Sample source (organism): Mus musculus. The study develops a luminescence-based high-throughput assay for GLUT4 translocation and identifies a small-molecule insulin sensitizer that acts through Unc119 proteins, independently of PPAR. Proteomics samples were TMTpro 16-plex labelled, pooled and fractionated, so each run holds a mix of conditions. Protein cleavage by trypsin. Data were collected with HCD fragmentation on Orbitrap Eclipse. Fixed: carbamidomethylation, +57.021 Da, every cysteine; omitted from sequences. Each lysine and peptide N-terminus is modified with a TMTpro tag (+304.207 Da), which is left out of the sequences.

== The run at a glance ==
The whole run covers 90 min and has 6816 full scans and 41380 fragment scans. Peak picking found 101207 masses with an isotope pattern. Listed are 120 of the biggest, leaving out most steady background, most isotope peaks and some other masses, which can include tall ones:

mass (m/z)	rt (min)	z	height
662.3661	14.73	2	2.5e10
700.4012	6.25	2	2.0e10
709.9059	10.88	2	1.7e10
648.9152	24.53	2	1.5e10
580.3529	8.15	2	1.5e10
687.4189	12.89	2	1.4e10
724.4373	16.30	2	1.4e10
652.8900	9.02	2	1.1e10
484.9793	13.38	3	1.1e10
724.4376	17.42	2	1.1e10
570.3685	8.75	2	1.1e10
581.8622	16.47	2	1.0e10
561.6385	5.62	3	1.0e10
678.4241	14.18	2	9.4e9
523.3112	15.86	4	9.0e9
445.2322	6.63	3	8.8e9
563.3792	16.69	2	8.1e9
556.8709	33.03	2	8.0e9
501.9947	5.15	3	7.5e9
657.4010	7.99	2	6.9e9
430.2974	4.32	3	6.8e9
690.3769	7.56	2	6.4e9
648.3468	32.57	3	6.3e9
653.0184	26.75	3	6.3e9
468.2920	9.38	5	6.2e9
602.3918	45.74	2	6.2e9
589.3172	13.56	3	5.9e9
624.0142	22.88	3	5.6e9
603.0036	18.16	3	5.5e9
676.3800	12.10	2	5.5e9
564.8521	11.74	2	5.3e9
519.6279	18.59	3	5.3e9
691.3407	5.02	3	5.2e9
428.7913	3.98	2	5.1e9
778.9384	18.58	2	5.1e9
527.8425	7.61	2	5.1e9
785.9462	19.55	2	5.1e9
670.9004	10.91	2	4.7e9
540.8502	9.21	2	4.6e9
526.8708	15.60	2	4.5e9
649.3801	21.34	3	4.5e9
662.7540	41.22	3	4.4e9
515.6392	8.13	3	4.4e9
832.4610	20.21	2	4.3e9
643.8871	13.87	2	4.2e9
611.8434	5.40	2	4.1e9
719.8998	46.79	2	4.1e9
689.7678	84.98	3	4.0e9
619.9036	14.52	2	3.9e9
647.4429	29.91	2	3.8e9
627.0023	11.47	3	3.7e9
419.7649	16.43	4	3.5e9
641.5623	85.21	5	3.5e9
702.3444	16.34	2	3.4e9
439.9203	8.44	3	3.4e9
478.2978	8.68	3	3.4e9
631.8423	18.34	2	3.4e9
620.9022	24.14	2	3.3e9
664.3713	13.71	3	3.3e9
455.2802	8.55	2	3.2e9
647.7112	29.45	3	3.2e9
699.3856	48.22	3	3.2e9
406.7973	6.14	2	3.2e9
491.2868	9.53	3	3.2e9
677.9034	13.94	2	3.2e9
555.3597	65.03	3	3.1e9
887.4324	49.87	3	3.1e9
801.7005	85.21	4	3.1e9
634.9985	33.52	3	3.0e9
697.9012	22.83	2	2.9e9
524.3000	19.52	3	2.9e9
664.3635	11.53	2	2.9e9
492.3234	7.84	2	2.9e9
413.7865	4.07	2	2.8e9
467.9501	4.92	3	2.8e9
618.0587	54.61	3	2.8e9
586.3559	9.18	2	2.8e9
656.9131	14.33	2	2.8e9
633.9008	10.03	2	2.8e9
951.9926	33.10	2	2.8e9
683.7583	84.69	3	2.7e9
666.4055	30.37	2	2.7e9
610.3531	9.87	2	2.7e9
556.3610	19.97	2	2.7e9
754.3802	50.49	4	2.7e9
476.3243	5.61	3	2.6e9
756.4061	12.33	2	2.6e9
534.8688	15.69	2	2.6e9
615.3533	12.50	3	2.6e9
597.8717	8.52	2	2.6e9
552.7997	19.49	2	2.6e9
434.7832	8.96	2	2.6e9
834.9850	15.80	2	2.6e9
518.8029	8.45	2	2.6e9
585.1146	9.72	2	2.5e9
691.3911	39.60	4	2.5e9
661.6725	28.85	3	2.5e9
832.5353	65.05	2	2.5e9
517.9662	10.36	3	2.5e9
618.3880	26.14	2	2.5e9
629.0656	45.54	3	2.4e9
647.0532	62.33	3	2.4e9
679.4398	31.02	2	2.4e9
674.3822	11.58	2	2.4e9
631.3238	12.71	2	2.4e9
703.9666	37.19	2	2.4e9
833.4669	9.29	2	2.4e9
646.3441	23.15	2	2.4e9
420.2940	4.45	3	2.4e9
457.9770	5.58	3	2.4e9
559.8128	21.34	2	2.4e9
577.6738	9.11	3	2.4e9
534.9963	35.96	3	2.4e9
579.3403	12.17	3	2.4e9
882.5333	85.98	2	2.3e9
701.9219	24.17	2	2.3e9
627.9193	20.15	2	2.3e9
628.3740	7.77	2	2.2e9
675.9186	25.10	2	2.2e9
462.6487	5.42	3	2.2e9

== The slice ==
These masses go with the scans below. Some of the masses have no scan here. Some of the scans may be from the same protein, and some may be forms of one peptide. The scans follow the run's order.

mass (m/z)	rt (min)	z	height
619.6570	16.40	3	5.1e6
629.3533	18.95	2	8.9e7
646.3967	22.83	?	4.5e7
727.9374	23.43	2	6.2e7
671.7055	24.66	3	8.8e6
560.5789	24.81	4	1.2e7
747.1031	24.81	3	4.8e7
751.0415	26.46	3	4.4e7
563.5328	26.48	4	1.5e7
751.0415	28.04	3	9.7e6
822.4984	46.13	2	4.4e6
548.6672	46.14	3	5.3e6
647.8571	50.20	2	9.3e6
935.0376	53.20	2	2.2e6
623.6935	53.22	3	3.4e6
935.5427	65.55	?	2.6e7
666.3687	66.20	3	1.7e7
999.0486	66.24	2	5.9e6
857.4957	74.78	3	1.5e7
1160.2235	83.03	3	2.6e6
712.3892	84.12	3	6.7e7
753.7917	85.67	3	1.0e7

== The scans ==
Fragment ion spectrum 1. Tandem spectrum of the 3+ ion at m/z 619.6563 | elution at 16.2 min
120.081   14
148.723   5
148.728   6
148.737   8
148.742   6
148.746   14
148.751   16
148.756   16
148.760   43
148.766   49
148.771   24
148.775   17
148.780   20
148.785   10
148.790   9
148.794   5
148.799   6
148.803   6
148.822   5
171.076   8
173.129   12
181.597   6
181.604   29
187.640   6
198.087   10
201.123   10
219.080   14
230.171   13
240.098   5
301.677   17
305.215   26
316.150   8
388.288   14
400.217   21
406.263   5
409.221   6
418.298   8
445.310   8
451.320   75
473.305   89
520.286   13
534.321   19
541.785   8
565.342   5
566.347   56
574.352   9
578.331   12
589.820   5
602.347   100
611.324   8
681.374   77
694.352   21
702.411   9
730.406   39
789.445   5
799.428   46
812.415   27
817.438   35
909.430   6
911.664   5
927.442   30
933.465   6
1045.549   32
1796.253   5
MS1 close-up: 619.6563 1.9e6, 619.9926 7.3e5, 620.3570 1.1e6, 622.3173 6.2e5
Likeliest peptide: PAEQSLDMDDK
Posterior probability: 99%
Source protein: Band 4.1-like protein 1 (Epb41l1, Q9Z2H5)
Fragment ions:
173.129  int. SL-28
201.123  int. SL
305.215  whole tag
316.150  int. SLD
445.310  a2
451.320  y1
473.305  b2
566.347  y2
574.352  a3
602.347  b3
681.374  y3
702.411  a4
730.406  b4
789.445  a5
799.428  b5-18
812.415  y4
817.438  b5
909.430  y5-18
927.442  y5
1045.549  b7

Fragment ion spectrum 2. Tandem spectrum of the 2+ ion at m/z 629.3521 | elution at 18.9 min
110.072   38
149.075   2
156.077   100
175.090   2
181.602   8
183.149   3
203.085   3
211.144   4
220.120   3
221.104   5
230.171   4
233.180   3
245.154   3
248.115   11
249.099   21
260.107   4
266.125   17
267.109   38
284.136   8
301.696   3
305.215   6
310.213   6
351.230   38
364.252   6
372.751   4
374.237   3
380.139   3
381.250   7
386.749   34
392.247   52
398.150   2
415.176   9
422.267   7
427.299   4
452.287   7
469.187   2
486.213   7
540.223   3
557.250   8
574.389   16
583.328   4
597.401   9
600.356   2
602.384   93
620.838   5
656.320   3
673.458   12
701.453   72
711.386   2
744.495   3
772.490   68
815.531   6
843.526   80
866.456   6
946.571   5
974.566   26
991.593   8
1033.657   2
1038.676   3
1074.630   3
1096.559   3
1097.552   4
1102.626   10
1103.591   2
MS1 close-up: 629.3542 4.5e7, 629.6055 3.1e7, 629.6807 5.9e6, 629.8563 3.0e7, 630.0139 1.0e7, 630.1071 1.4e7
Likeliest peptide: SPLVAAMQH
Posterior probability: 99%
Source protein: Importin-7 (Ipo7, Q9EPL8)
Fragment ions:
110.072  Imm-H
156.077  y1
175.090  int. AM-28
183.149  int. PL-28
203.085  int. AM
211.144  int. PL
260.107  int. MQ
266.125  y2-18
267.109  y2-17
284.136  y2
305.215  whole tag
310.213  int. PLV
364.252  a1
381.250  int. PLVA
392.247  b1
398.150  y3-17
415.176  y3
452.287  int. PLVAA
469.187  y4-17
486.213  y4
540.223  y5-17
557.250  y5
574.389  a3
583.328  int. PLVAAM
602.384  b3
620.838  parent-17(2+)
656.320  y6
673.458  a4
701.453  b4
744.495  a5
772.490  b5
815.531  a6
843.526  b6
866.456  y8
946.571  a7
974.566  b7
1074.630  a8
1102.626  b8

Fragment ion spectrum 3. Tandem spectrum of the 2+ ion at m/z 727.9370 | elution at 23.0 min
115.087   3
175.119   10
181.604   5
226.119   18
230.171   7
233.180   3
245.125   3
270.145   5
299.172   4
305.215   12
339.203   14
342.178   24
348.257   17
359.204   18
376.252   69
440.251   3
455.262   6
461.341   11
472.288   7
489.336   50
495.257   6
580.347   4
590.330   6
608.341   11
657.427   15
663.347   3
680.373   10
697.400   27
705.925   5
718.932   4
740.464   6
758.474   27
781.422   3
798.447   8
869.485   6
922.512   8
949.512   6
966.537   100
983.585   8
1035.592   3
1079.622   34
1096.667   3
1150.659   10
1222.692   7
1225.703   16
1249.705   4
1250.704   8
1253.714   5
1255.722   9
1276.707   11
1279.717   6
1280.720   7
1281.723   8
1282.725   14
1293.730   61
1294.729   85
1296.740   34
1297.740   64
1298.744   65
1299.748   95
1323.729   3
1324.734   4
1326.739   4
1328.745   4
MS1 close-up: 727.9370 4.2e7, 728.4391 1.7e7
Likeliest peptide: ALPATPQLPSR
Posterior probability: 99%
Source protein: WAS/WASL-interacting protein family member 1 (Wipf1, Q8K1I7)
Fragment ions:
175.119  y1
226.119  int. PQ
245.125  y2-17
270.145  int. PAT
305.215  whole tag
339.203  int. PQL
342.178  y3-17
348.257  a1
359.204  y3
376.252  b1
440.251  int. TPQL
455.262  y4-17
461.341  a2
472.288  y4
489.336  b2
495.257  int. PATPQ
608.341  int. PATPQL
657.427  b4
680.373  y6-17
697.400  y6
718.932  parent-18(2+)
740.464  b5-18
758.474  b5
781.422  y7-17
798.447  y7
869.485  y8
949.512  y9-17
966.537  y9
983.585  b7
1079.622  y10
1096.667  b8

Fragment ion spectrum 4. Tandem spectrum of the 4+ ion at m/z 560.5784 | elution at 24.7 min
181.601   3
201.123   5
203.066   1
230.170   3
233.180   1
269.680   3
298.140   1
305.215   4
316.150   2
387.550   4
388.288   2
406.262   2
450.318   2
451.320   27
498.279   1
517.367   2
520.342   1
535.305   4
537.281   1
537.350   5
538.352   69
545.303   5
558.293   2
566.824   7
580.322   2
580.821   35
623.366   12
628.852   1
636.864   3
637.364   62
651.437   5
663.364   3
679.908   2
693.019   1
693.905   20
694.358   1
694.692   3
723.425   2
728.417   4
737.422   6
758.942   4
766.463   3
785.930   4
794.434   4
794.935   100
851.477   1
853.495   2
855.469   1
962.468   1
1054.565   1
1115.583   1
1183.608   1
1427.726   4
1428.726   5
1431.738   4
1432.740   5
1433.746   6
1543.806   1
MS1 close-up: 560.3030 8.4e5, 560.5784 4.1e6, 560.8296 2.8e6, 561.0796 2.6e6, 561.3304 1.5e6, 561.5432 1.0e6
Likeliest peptide: TEQAGR(+28.03)NALLSDISK
Posterior probability: 85%
Source protein: WAS/WASL-interacting protein family member 1 (Wipf1, Q8K1I7)
Fragment ions:
201.123  int. LS
203.066  int. SD
269.680  y2(2+)
298.140  int. LSD-18
305.215  whole tag
316.150  int. LSD
406.262  b1
451.320  y1
520.342  y2-18
535.305  b2
538.352  y2
545.303  b7(2+)
580.821  b8(2+)
628.852  b9-17(2+)
637.364  b9(2+)
651.437  y3
663.364  b3
693.905  b10(2+)
728.417  b11-18(2+)
737.422  b11(2+)
766.463  y4
785.930  b12-18(2+)
794.935  b12(2+)
851.477  b13(2+)
853.495  y5

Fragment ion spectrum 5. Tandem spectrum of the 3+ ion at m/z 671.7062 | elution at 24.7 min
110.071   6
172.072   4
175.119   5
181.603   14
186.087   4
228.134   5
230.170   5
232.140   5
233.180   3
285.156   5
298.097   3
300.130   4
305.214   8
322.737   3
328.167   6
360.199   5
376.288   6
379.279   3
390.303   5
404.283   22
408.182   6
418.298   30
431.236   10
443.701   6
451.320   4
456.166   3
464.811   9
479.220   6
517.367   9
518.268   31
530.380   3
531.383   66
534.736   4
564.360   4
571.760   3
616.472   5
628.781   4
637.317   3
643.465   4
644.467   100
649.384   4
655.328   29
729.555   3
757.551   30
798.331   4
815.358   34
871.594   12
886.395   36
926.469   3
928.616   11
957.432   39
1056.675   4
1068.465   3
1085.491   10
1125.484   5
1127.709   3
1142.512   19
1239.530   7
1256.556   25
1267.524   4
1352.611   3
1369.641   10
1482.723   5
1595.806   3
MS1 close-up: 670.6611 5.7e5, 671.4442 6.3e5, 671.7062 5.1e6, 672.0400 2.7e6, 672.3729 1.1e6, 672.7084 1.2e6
Likeliest peptide: LLLLNGQAACHSAQGR
Posterior probability: 99%
Source protein: Coatomer subunit epsilon (Cope, O89079)
Fragment ions:
110.071  Imm-H
172.072  int. NG
175.119  y1
186.087  int. GQ
228.134  int. LN
232.140  y2
285.156  int. LNG
298.097  int. CH
300.130  int. NGQ
305.214  whole tag
328.167  y6(2+)
360.199  y3
390.303  a1
408.182  y7(2+)
418.298  b1
431.236  y4
443.701  y8(2+)
456.166  int. ACHS
479.220  y9(2+)
518.268  y5
531.383  b2
534.736  y10-17(2+)
571.760  y11(2+)
616.472  a3
628.781  y12(2+)
637.317  y6-18
644.467  b3
655.328  y6
729.555  a4
757.551  b4
798.331  y7-17
815.358  y7
871.594  b5
886.395  y8
928.616  b6
957.432  y9
1056.675  b7
1068.465  y10-17
1085.491  y10
1125.484  y11-17
1127.709  b8
1142.512  y11
1239.530  y12-17
1256.556  y12
1352.611  y13-17
1369.641  y13
1482.723  y14
1595.806  y15

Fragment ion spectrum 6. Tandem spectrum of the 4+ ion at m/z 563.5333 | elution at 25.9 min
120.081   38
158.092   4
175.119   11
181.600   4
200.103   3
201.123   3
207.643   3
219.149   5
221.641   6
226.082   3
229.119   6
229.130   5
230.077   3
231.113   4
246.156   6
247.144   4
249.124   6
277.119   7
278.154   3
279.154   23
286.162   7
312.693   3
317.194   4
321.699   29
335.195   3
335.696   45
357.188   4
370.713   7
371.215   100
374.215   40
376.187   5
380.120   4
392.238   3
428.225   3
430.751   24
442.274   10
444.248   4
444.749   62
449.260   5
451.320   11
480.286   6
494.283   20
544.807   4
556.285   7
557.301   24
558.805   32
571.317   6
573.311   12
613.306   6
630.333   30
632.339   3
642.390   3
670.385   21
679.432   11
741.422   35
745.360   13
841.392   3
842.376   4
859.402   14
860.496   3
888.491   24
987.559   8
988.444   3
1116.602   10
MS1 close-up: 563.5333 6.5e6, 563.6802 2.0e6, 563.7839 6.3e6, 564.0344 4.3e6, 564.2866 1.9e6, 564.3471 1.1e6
Likeliest peptide: HDIAFVEFENDGQAGAAR
Posterior probability: 99%
Source protein: U2 small nuclear ribonucleoprotein B'' (Snrpb2, Q9CQI7)
Fragment ions:
120.081  Imm-F
158.092  y1-17
175.119  y1
200.103  int. QA
201.123  int. DI-28
219.149  int. FV-28
221.641  b1(2+)
229.119  int. DI
229.130  y2-17
230.077  int. ND
246.156  y2
247.144  int. FV
249.124  int. EF-28
277.119  int. EF
279.154  b2(2+)
317.194  y3
335.696  b3(2+)
357.188  y4-17
371.215  b4(2+)
374.215  y4
376.187  int. FVE
428.225  y5-17
442.274  b1
444.749  b5(2+)
494.283  b6(2+)
556.285  y6-17
557.301  b2
558.805  b7(2+)
573.311  y6
613.306  y7-17
630.333  y7
632.339  b8(2+)
642.390  a3
670.385  b3
741.422  b4
745.360  y8
841.392  y9-18
842.376  y9-17
859.402  y9
860.496  a5
888.491  b5
987.559  b6
988.444  y10
1116.602  b7

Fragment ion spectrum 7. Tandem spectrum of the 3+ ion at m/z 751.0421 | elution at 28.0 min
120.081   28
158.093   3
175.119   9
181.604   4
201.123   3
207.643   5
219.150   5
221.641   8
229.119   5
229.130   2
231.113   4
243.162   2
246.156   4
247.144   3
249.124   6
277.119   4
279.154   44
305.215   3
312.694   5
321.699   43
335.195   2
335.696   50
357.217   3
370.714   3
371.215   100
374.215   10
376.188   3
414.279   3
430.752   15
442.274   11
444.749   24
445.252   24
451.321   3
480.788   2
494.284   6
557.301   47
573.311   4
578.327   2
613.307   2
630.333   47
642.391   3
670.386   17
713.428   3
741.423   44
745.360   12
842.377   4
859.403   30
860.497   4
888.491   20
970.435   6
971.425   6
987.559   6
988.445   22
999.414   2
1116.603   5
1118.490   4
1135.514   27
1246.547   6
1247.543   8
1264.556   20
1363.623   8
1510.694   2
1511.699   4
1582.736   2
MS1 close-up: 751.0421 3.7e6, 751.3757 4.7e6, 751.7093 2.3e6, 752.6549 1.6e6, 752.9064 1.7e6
The same neutral mass as scan 6, at another charge, but 2 min later. The peaks in common include scan 6's y1, y2, y4, y6, y7, y8, y9 and y10.
Likeliest peptide: HDIAFVEFENDGQAGAAR
Posterior probability: 99%
Source protein: U2 small nuclear ribonucleoprotein B'' (Snrpb2, Q9CQI7)
Fragment ions:
120.081  Imm-F
158.093  y1-17
175.119  y1
201.123  int. DI-28
219.150  int. FV-28
221.641  b1(2+)
229.119  int. DI
229.130  y2-17
246.156  y2
247.144  int. FV
249.124  int. EF-28
277.119  int. EF
279.154  b2(2+)
305.215  whole tag
335.696  b3(2+)
371.215  b4(2+)
374.215  y4
376.188  int. FVE
414.279  a1
442.274  b1
444.749  b5(2+)
445.252  y5
494.284  b6(2+)
557.301  b2
573.311  y6
613.307  y7-17
630.333  y7
642.391  a3
670.386  b3
713.428  a4
741.423  b4
745.360  y8
842.377  y9-17
859.403  y9
860.497  a5
888.491  b5
970.435  y10-18
971.425  y10-17
987.559  b6
988.445  y10
1116.603  b7
1118.490  y11-17
1135.514  y11
1246.547  y12-18
1247.543  y12-18+i
1264.556  y12
1363.623  y13
1510.694  y14
1511.699  y14+i

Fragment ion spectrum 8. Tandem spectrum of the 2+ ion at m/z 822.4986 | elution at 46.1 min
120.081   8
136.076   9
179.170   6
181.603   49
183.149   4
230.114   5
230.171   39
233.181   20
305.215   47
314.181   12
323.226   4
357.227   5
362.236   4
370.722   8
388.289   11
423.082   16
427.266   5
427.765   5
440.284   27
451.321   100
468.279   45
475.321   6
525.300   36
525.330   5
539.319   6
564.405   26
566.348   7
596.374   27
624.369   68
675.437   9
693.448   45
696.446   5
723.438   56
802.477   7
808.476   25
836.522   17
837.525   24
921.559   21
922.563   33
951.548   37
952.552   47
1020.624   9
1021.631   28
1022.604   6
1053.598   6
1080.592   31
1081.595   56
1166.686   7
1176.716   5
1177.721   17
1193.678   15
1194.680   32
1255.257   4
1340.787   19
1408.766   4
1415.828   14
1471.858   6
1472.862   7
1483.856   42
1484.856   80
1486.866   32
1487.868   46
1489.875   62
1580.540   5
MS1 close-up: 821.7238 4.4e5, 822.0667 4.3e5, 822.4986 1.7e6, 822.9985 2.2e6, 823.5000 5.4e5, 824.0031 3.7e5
Likeliest peptide: YGVVLDEIK
Posterior probability: 99%
Source protein: Coatomer subunit epsilon (Cope, O89079)
Fragment ions:
136.076  Imm-Y
305.215  whole tag
440.284  a1
451.321  y1
468.279  b1
525.300  b2
564.405  y2
596.374  a3
624.369  b3
675.437  y3-18
693.448  y3
723.438  b4
808.476  y4
836.522  b5
921.559  y5
951.548  b6
1020.624  y6
1080.592  b7
1176.716  y8
1193.678  b8

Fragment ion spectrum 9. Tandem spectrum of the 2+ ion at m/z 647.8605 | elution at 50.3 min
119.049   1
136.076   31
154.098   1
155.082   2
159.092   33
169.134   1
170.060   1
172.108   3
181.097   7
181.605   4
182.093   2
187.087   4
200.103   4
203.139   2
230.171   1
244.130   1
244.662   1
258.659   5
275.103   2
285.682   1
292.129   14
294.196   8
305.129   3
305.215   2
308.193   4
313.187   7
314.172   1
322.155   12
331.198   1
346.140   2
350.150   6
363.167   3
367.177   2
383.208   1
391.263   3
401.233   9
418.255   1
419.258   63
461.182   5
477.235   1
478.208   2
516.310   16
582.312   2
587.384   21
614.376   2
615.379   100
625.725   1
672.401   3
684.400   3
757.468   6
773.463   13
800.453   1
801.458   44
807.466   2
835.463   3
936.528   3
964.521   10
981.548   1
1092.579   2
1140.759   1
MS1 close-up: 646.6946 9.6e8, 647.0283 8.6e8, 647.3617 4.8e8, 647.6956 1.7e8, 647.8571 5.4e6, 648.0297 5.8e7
Likeliest peptide: NPVWYQAL
Posterior probability: 99%
Source protein: Importin-7 (Ipo7, Q9EPL8)
Fragment ions:
136.076  Imm-Y
159.092  Imm-W
172.108  int. QA-28
200.103  int. QA
203.139  y2
292.129  int. YQ
305.215  whole tag
313.187  y3-18
314.172  y3-17
322.155  int. WY-28
331.198  y3
350.150  int. WY
363.167  int. YQA
383.208  int. PVW
391.263  a1
419.258  b1
477.235  y4-17
478.208  int. WYQ
516.310  b2
587.384  a3
615.379  b3
773.463  a4
801.458  b4
936.528  a5
964.521  b5
1092.579  b6

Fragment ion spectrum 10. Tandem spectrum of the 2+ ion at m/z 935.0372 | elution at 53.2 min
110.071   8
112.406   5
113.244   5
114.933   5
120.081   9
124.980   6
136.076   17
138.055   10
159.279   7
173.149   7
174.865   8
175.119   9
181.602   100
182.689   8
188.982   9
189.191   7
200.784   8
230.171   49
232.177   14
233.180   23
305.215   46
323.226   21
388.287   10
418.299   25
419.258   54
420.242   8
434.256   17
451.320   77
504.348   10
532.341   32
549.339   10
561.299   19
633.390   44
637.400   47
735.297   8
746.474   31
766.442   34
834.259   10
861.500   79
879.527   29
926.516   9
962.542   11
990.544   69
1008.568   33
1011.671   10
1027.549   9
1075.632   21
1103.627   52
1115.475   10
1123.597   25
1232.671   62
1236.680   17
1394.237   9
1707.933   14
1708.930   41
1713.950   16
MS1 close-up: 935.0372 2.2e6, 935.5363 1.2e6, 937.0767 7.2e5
Likeliest peptide: NLTIDELEWK
Posterior probability: 99%
Source protein: Phosducin-like protein 3 (Pdcl3, Q8BVF2)
Fragment ions:
305.215  whole tag
419.258  b1
451.320  y1
504.348  a2
532.341  b2
633.390  b3
637.400  y2
746.474  b4
766.442  y3
861.500  b5
879.527  y4
926.516  parent-17(2+)
962.542  a6
990.544  b6
1008.568  y5
1075.632  a7
1103.627  b7
1123.597  y6
1232.671  b8
1236.680  y7

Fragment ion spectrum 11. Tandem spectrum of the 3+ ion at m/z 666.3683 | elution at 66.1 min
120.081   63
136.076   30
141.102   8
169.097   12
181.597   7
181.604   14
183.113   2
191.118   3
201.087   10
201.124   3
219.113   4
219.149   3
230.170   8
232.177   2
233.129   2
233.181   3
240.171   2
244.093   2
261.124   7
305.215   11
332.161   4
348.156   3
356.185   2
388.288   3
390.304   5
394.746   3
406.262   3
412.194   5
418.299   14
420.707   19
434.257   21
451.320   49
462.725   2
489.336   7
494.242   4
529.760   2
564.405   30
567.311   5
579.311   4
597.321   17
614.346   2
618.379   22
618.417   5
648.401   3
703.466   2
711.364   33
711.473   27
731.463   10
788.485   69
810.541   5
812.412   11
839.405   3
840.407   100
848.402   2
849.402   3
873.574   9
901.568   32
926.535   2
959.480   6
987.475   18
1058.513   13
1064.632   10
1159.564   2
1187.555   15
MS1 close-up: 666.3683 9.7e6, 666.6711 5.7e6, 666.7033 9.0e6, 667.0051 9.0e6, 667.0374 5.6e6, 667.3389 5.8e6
Likeliest peptide: EYNEFAEVFLK
Posterior probability: 99%
Source protein: Importin-7 (Ipo7, Q9EPL8)
Fragment ions:
120.081  Imm-F
136.076  Imm-Y
191.118  int. FA-28
201.087  int. AE
219.113  int. FA
244.093  int. NE
305.215  whole tag
348.156  int. EFA
406.262  a1
434.257  b1
451.320  y1
564.405  y2
579.311  b2-18
597.321  b2
711.364  b3
711.473  y3
810.541  y4
812.412  a4
840.407  b4
959.480  a5
987.475  b5
1058.513  b6
1159.564  a7
1187.555  b7

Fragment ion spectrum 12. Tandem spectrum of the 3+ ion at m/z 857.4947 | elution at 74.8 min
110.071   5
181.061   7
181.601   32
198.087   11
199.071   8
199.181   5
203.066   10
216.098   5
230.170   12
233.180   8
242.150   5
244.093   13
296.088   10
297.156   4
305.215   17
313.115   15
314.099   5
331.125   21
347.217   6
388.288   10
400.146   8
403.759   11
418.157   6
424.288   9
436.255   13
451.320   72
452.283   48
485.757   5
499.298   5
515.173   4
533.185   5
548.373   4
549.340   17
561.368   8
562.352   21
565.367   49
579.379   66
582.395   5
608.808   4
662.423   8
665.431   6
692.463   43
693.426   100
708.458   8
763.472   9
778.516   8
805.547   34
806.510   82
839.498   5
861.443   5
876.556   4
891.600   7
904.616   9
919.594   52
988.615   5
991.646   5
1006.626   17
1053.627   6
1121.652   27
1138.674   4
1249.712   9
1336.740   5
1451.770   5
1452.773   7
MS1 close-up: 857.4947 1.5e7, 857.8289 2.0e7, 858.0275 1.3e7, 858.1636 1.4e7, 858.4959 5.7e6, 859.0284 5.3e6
Likeliest peptide: FIQLLSDQSDQSVLIQK
Posterior probability: 99%
Source protein: Importin-7 (Ipo7, Q9EPL8)
Fragment ions:
198.087  int. QS-18
203.066  int. SD
216.098  int. QS
242.150  int. IQ
244.093  int. DQ
305.215  whole tag
313.115  int. SDQ-18
331.125  int. SDQ
418.157  int. SDQS
424.288  a1
451.320  y1
452.283  b1
561.368  y2-18
562.352  y2-17
565.367  b2
579.379  y2
665.431  a3
692.463  y3
693.426  b3
778.516  a4
805.547  y4
806.510  b4
891.600  a5
904.616  y5
919.594  b5
988.615  b6-18
991.646  y6
1006.626  b6
1121.652  b7
1249.712  b8
1336.740  b9
1451.770  b10
1452.773  b10+i

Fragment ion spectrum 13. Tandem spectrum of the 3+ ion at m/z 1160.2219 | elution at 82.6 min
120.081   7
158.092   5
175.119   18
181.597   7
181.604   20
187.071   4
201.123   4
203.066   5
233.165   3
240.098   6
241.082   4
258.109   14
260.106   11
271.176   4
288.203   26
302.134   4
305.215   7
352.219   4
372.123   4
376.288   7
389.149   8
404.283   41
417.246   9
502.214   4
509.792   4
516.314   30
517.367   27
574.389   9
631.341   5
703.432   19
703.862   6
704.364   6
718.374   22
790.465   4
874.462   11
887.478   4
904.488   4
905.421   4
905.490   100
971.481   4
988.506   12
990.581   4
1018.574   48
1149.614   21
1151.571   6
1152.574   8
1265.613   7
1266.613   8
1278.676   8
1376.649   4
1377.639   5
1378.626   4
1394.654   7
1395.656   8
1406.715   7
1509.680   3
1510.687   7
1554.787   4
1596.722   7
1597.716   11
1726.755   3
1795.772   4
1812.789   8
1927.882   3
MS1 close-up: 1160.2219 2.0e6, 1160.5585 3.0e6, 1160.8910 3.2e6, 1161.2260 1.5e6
Likeliest peptide: VIGESDIMQEFLSESDENYNGVSDVELR
Posterior probability: 99%
Source protein: Sorting nexin-27 (Snx27, Q3UHD6)
Fragment ions:
120.081  Imm-F
158.092  y1-17
175.119  y1
187.071  int. GE
201.123  int. LS
203.066  int. SD
240.098  int. QE-18
258.109  int. QE
260.106  int. MQ
271.176  y2-17
288.203  y2
302.134  int. VSD
305.215  whole tag
376.288  a1
389.149  int. MQE
404.283  b1
417.246  y3
516.314  y4
517.367  b2
574.389  b3
631.341  y5
703.432  b4
718.374  y6
790.465  b5
874.462  y8
887.478  b6-18
905.490  b6
971.481  y9-17
988.506  y9
990.581  a7
1018.574  b7
1149.614  b8
1151.571  y10
1152.574  y10+i
1265.613  y11
1266.613  y11+i
1376.649  y12-18
1377.639  y12-17
1394.654  y12
1395.656  y12+i
1406.715  b10
1509.680  y13
1596.722  y14
1597.716  y14+i
1795.772  y16-17
1812.789  y16

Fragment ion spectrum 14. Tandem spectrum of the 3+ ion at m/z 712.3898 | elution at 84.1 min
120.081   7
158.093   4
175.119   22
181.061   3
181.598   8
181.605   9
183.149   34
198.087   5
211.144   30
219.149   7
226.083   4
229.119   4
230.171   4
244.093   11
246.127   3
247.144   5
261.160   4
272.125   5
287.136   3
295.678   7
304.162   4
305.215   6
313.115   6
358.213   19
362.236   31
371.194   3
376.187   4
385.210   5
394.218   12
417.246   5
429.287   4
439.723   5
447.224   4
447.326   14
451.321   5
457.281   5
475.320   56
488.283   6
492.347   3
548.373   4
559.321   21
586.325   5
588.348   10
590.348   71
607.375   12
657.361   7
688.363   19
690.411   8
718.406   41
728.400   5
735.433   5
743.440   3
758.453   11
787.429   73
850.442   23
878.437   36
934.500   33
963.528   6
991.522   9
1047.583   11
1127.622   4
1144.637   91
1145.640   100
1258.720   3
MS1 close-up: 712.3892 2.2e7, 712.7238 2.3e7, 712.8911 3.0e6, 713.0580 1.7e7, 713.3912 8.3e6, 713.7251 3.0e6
Likeliest peptide: GIDQCIPLFVEAALER
Posterior probability: 99%
Source protein: Importin-7 (Ipo7, Q9EPL8)
Fragment ions:
120.081  Imm-F
158.093  y1-17
175.119  y1
183.149  int. IP-28
211.144  int. IP
219.149  int. FV-28
229.119  int. ID
244.093  int. DQ
247.144  int. FV
261.160  int. LF
272.125  int. EAA
287.136  y2-17
304.162  y2
305.215  whole tag
358.213  int. PLF
362.236  b1
371.194  int. VEAA
376.187  int. FVE
385.210  y7-18(2+)
394.218  y7(2+)
417.246  y3
447.224  int. FVEA
447.326  a2
457.281  int. PLFV
475.320  b2
488.283  y4
559.321  y5
586.325  int. PLFVE
590.348  b3
657.361  int. PLFVEA
688.363  y6
690.411  a4
718.406  b4
787.429  y7
850.442  a5
878.437  b5
934.500  y8
963.528  a6
991.522  b6
1047.583  y9
1144.637  y10
1145.640  y10+i

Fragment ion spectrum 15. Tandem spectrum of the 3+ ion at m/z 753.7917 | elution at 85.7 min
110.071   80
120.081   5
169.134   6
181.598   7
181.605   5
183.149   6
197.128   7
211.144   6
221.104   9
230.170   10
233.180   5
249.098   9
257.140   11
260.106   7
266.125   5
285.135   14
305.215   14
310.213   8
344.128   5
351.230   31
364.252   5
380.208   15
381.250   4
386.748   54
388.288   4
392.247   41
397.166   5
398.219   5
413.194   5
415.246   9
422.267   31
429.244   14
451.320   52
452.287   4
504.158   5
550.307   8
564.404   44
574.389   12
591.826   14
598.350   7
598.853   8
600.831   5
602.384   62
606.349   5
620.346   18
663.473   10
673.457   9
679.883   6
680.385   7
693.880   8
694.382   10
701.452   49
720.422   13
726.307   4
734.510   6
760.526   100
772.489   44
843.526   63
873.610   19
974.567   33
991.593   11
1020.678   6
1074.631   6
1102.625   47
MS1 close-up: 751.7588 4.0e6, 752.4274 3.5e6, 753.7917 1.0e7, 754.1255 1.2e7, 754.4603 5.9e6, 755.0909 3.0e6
Compared with scan 2, this peptide measures about 1001.66 Da heavier. Shared peaks include that scan's b1, b3, b4, b5, b6, b7 and b8.
Likeliest peptide: SPLVAAMQHFLPVLK
Posterior probability: 99%
Source protein: Importin-7 (Ipo7, Q9EPL8)
Fragment ions:
110.071  Imm-H
120.081  Imm-F
169.134  int. PV-28
183.149  int. PL-28
197.128  int. PV
211.144  int. PL
257.140  int. HF-28
260.106  int. MQ
266.125  int. QH
285.135  int. HF
305.215  whole tag
310.213  int. PLV
364.252  a1
381.250  int. PLVA
392.247  b1
397.166  int. MQH
398.219  int. HFL
413.194  int. QHF
451.320  y1
452.287  int. PLVAA
564.404  y2
574.389  a3
602.384  b3
620.346  b9(2+)
663.473  y3
673.457  a4
693.880  b10(2+)
694.382  b10(2+)+i
701.452  b4
760.526  y4
772.489  b5
843.526  b6
873.610  y5
974.567  b7
1020.678  y6
1074.631  a8
1102.625  b8

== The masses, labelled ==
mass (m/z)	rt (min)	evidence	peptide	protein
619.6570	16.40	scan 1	PAEQSLDMDDK	Epb41l1
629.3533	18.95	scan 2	SPLVAAMQH	Ipo7
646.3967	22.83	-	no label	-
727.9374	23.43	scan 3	ALPATPQLPSR	Wipf1
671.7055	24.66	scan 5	LLLLNGQAACHSAQGR	Cope
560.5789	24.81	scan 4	TEQAGR(+28.03)NALLSDISK	Wipf1
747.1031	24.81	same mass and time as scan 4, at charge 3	TEQAGR(+28.03)NALLSDISK	Wipf1
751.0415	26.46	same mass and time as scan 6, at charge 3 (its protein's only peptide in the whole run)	HDIAFVEFENDGQAGAAR	Snrpb2 (rests on one peptide)
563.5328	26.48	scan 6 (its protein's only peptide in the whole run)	HDIAFVEFENDGQAGAAR	Snrpb2 (rests on one peptide)
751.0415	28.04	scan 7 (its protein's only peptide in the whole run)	HDIAFVEFENDGQAGAAR	Snrpb2 (rests on one peptide)
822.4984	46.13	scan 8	YGVVLDEIK	Cope
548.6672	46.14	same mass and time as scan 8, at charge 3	YGVVLDEIK	Cope
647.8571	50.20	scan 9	NPVWYQAL	Ipo7
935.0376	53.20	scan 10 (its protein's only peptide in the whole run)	NLTIDELEWK	Pdcl3 (rests on one peptide)
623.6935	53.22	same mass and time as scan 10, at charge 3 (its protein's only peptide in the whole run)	NLTIDELEWK	Pdcl3 (rests on one peptide)
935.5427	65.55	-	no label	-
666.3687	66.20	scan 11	EYNEFAEVFLK	Ipo7
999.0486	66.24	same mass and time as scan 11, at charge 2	EYNEFAEVFLK	Ipo7
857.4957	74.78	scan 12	FIQLLSDQSDQSVLIQK	Ipo7
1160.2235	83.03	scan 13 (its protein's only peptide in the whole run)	VIGESDIMQEFLSESDENYNGVSDVELR	Snx27 (rests on one peptide)
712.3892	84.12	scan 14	GIDQCIPLFVEAALER	Ipo7
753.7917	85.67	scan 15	SPLVAAMQHFLPVLK	Ipo7

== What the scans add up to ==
- Scans 2, 9, 11, 12, 14 and 15: 6 peptides of Importin-7 (Ipo7, Q9EPL8). These scans cover residues 168-182, 185-201, 284-294, 753-768 and 973-980 of its 1038 residues.
- Scans 3 and 4: 2 peptides of WAS/WASL-interacting protein family member 1 (Wipf1, Q8K1I7). These scans cover residues 28-42 and 384-394 of its 493 residues.
- Scans 5 and 8: 2 peptides of Coatomer subunit epsilon (Cope, O89079). These scans cover residues 66-74 and 216-231 of its 308 residues.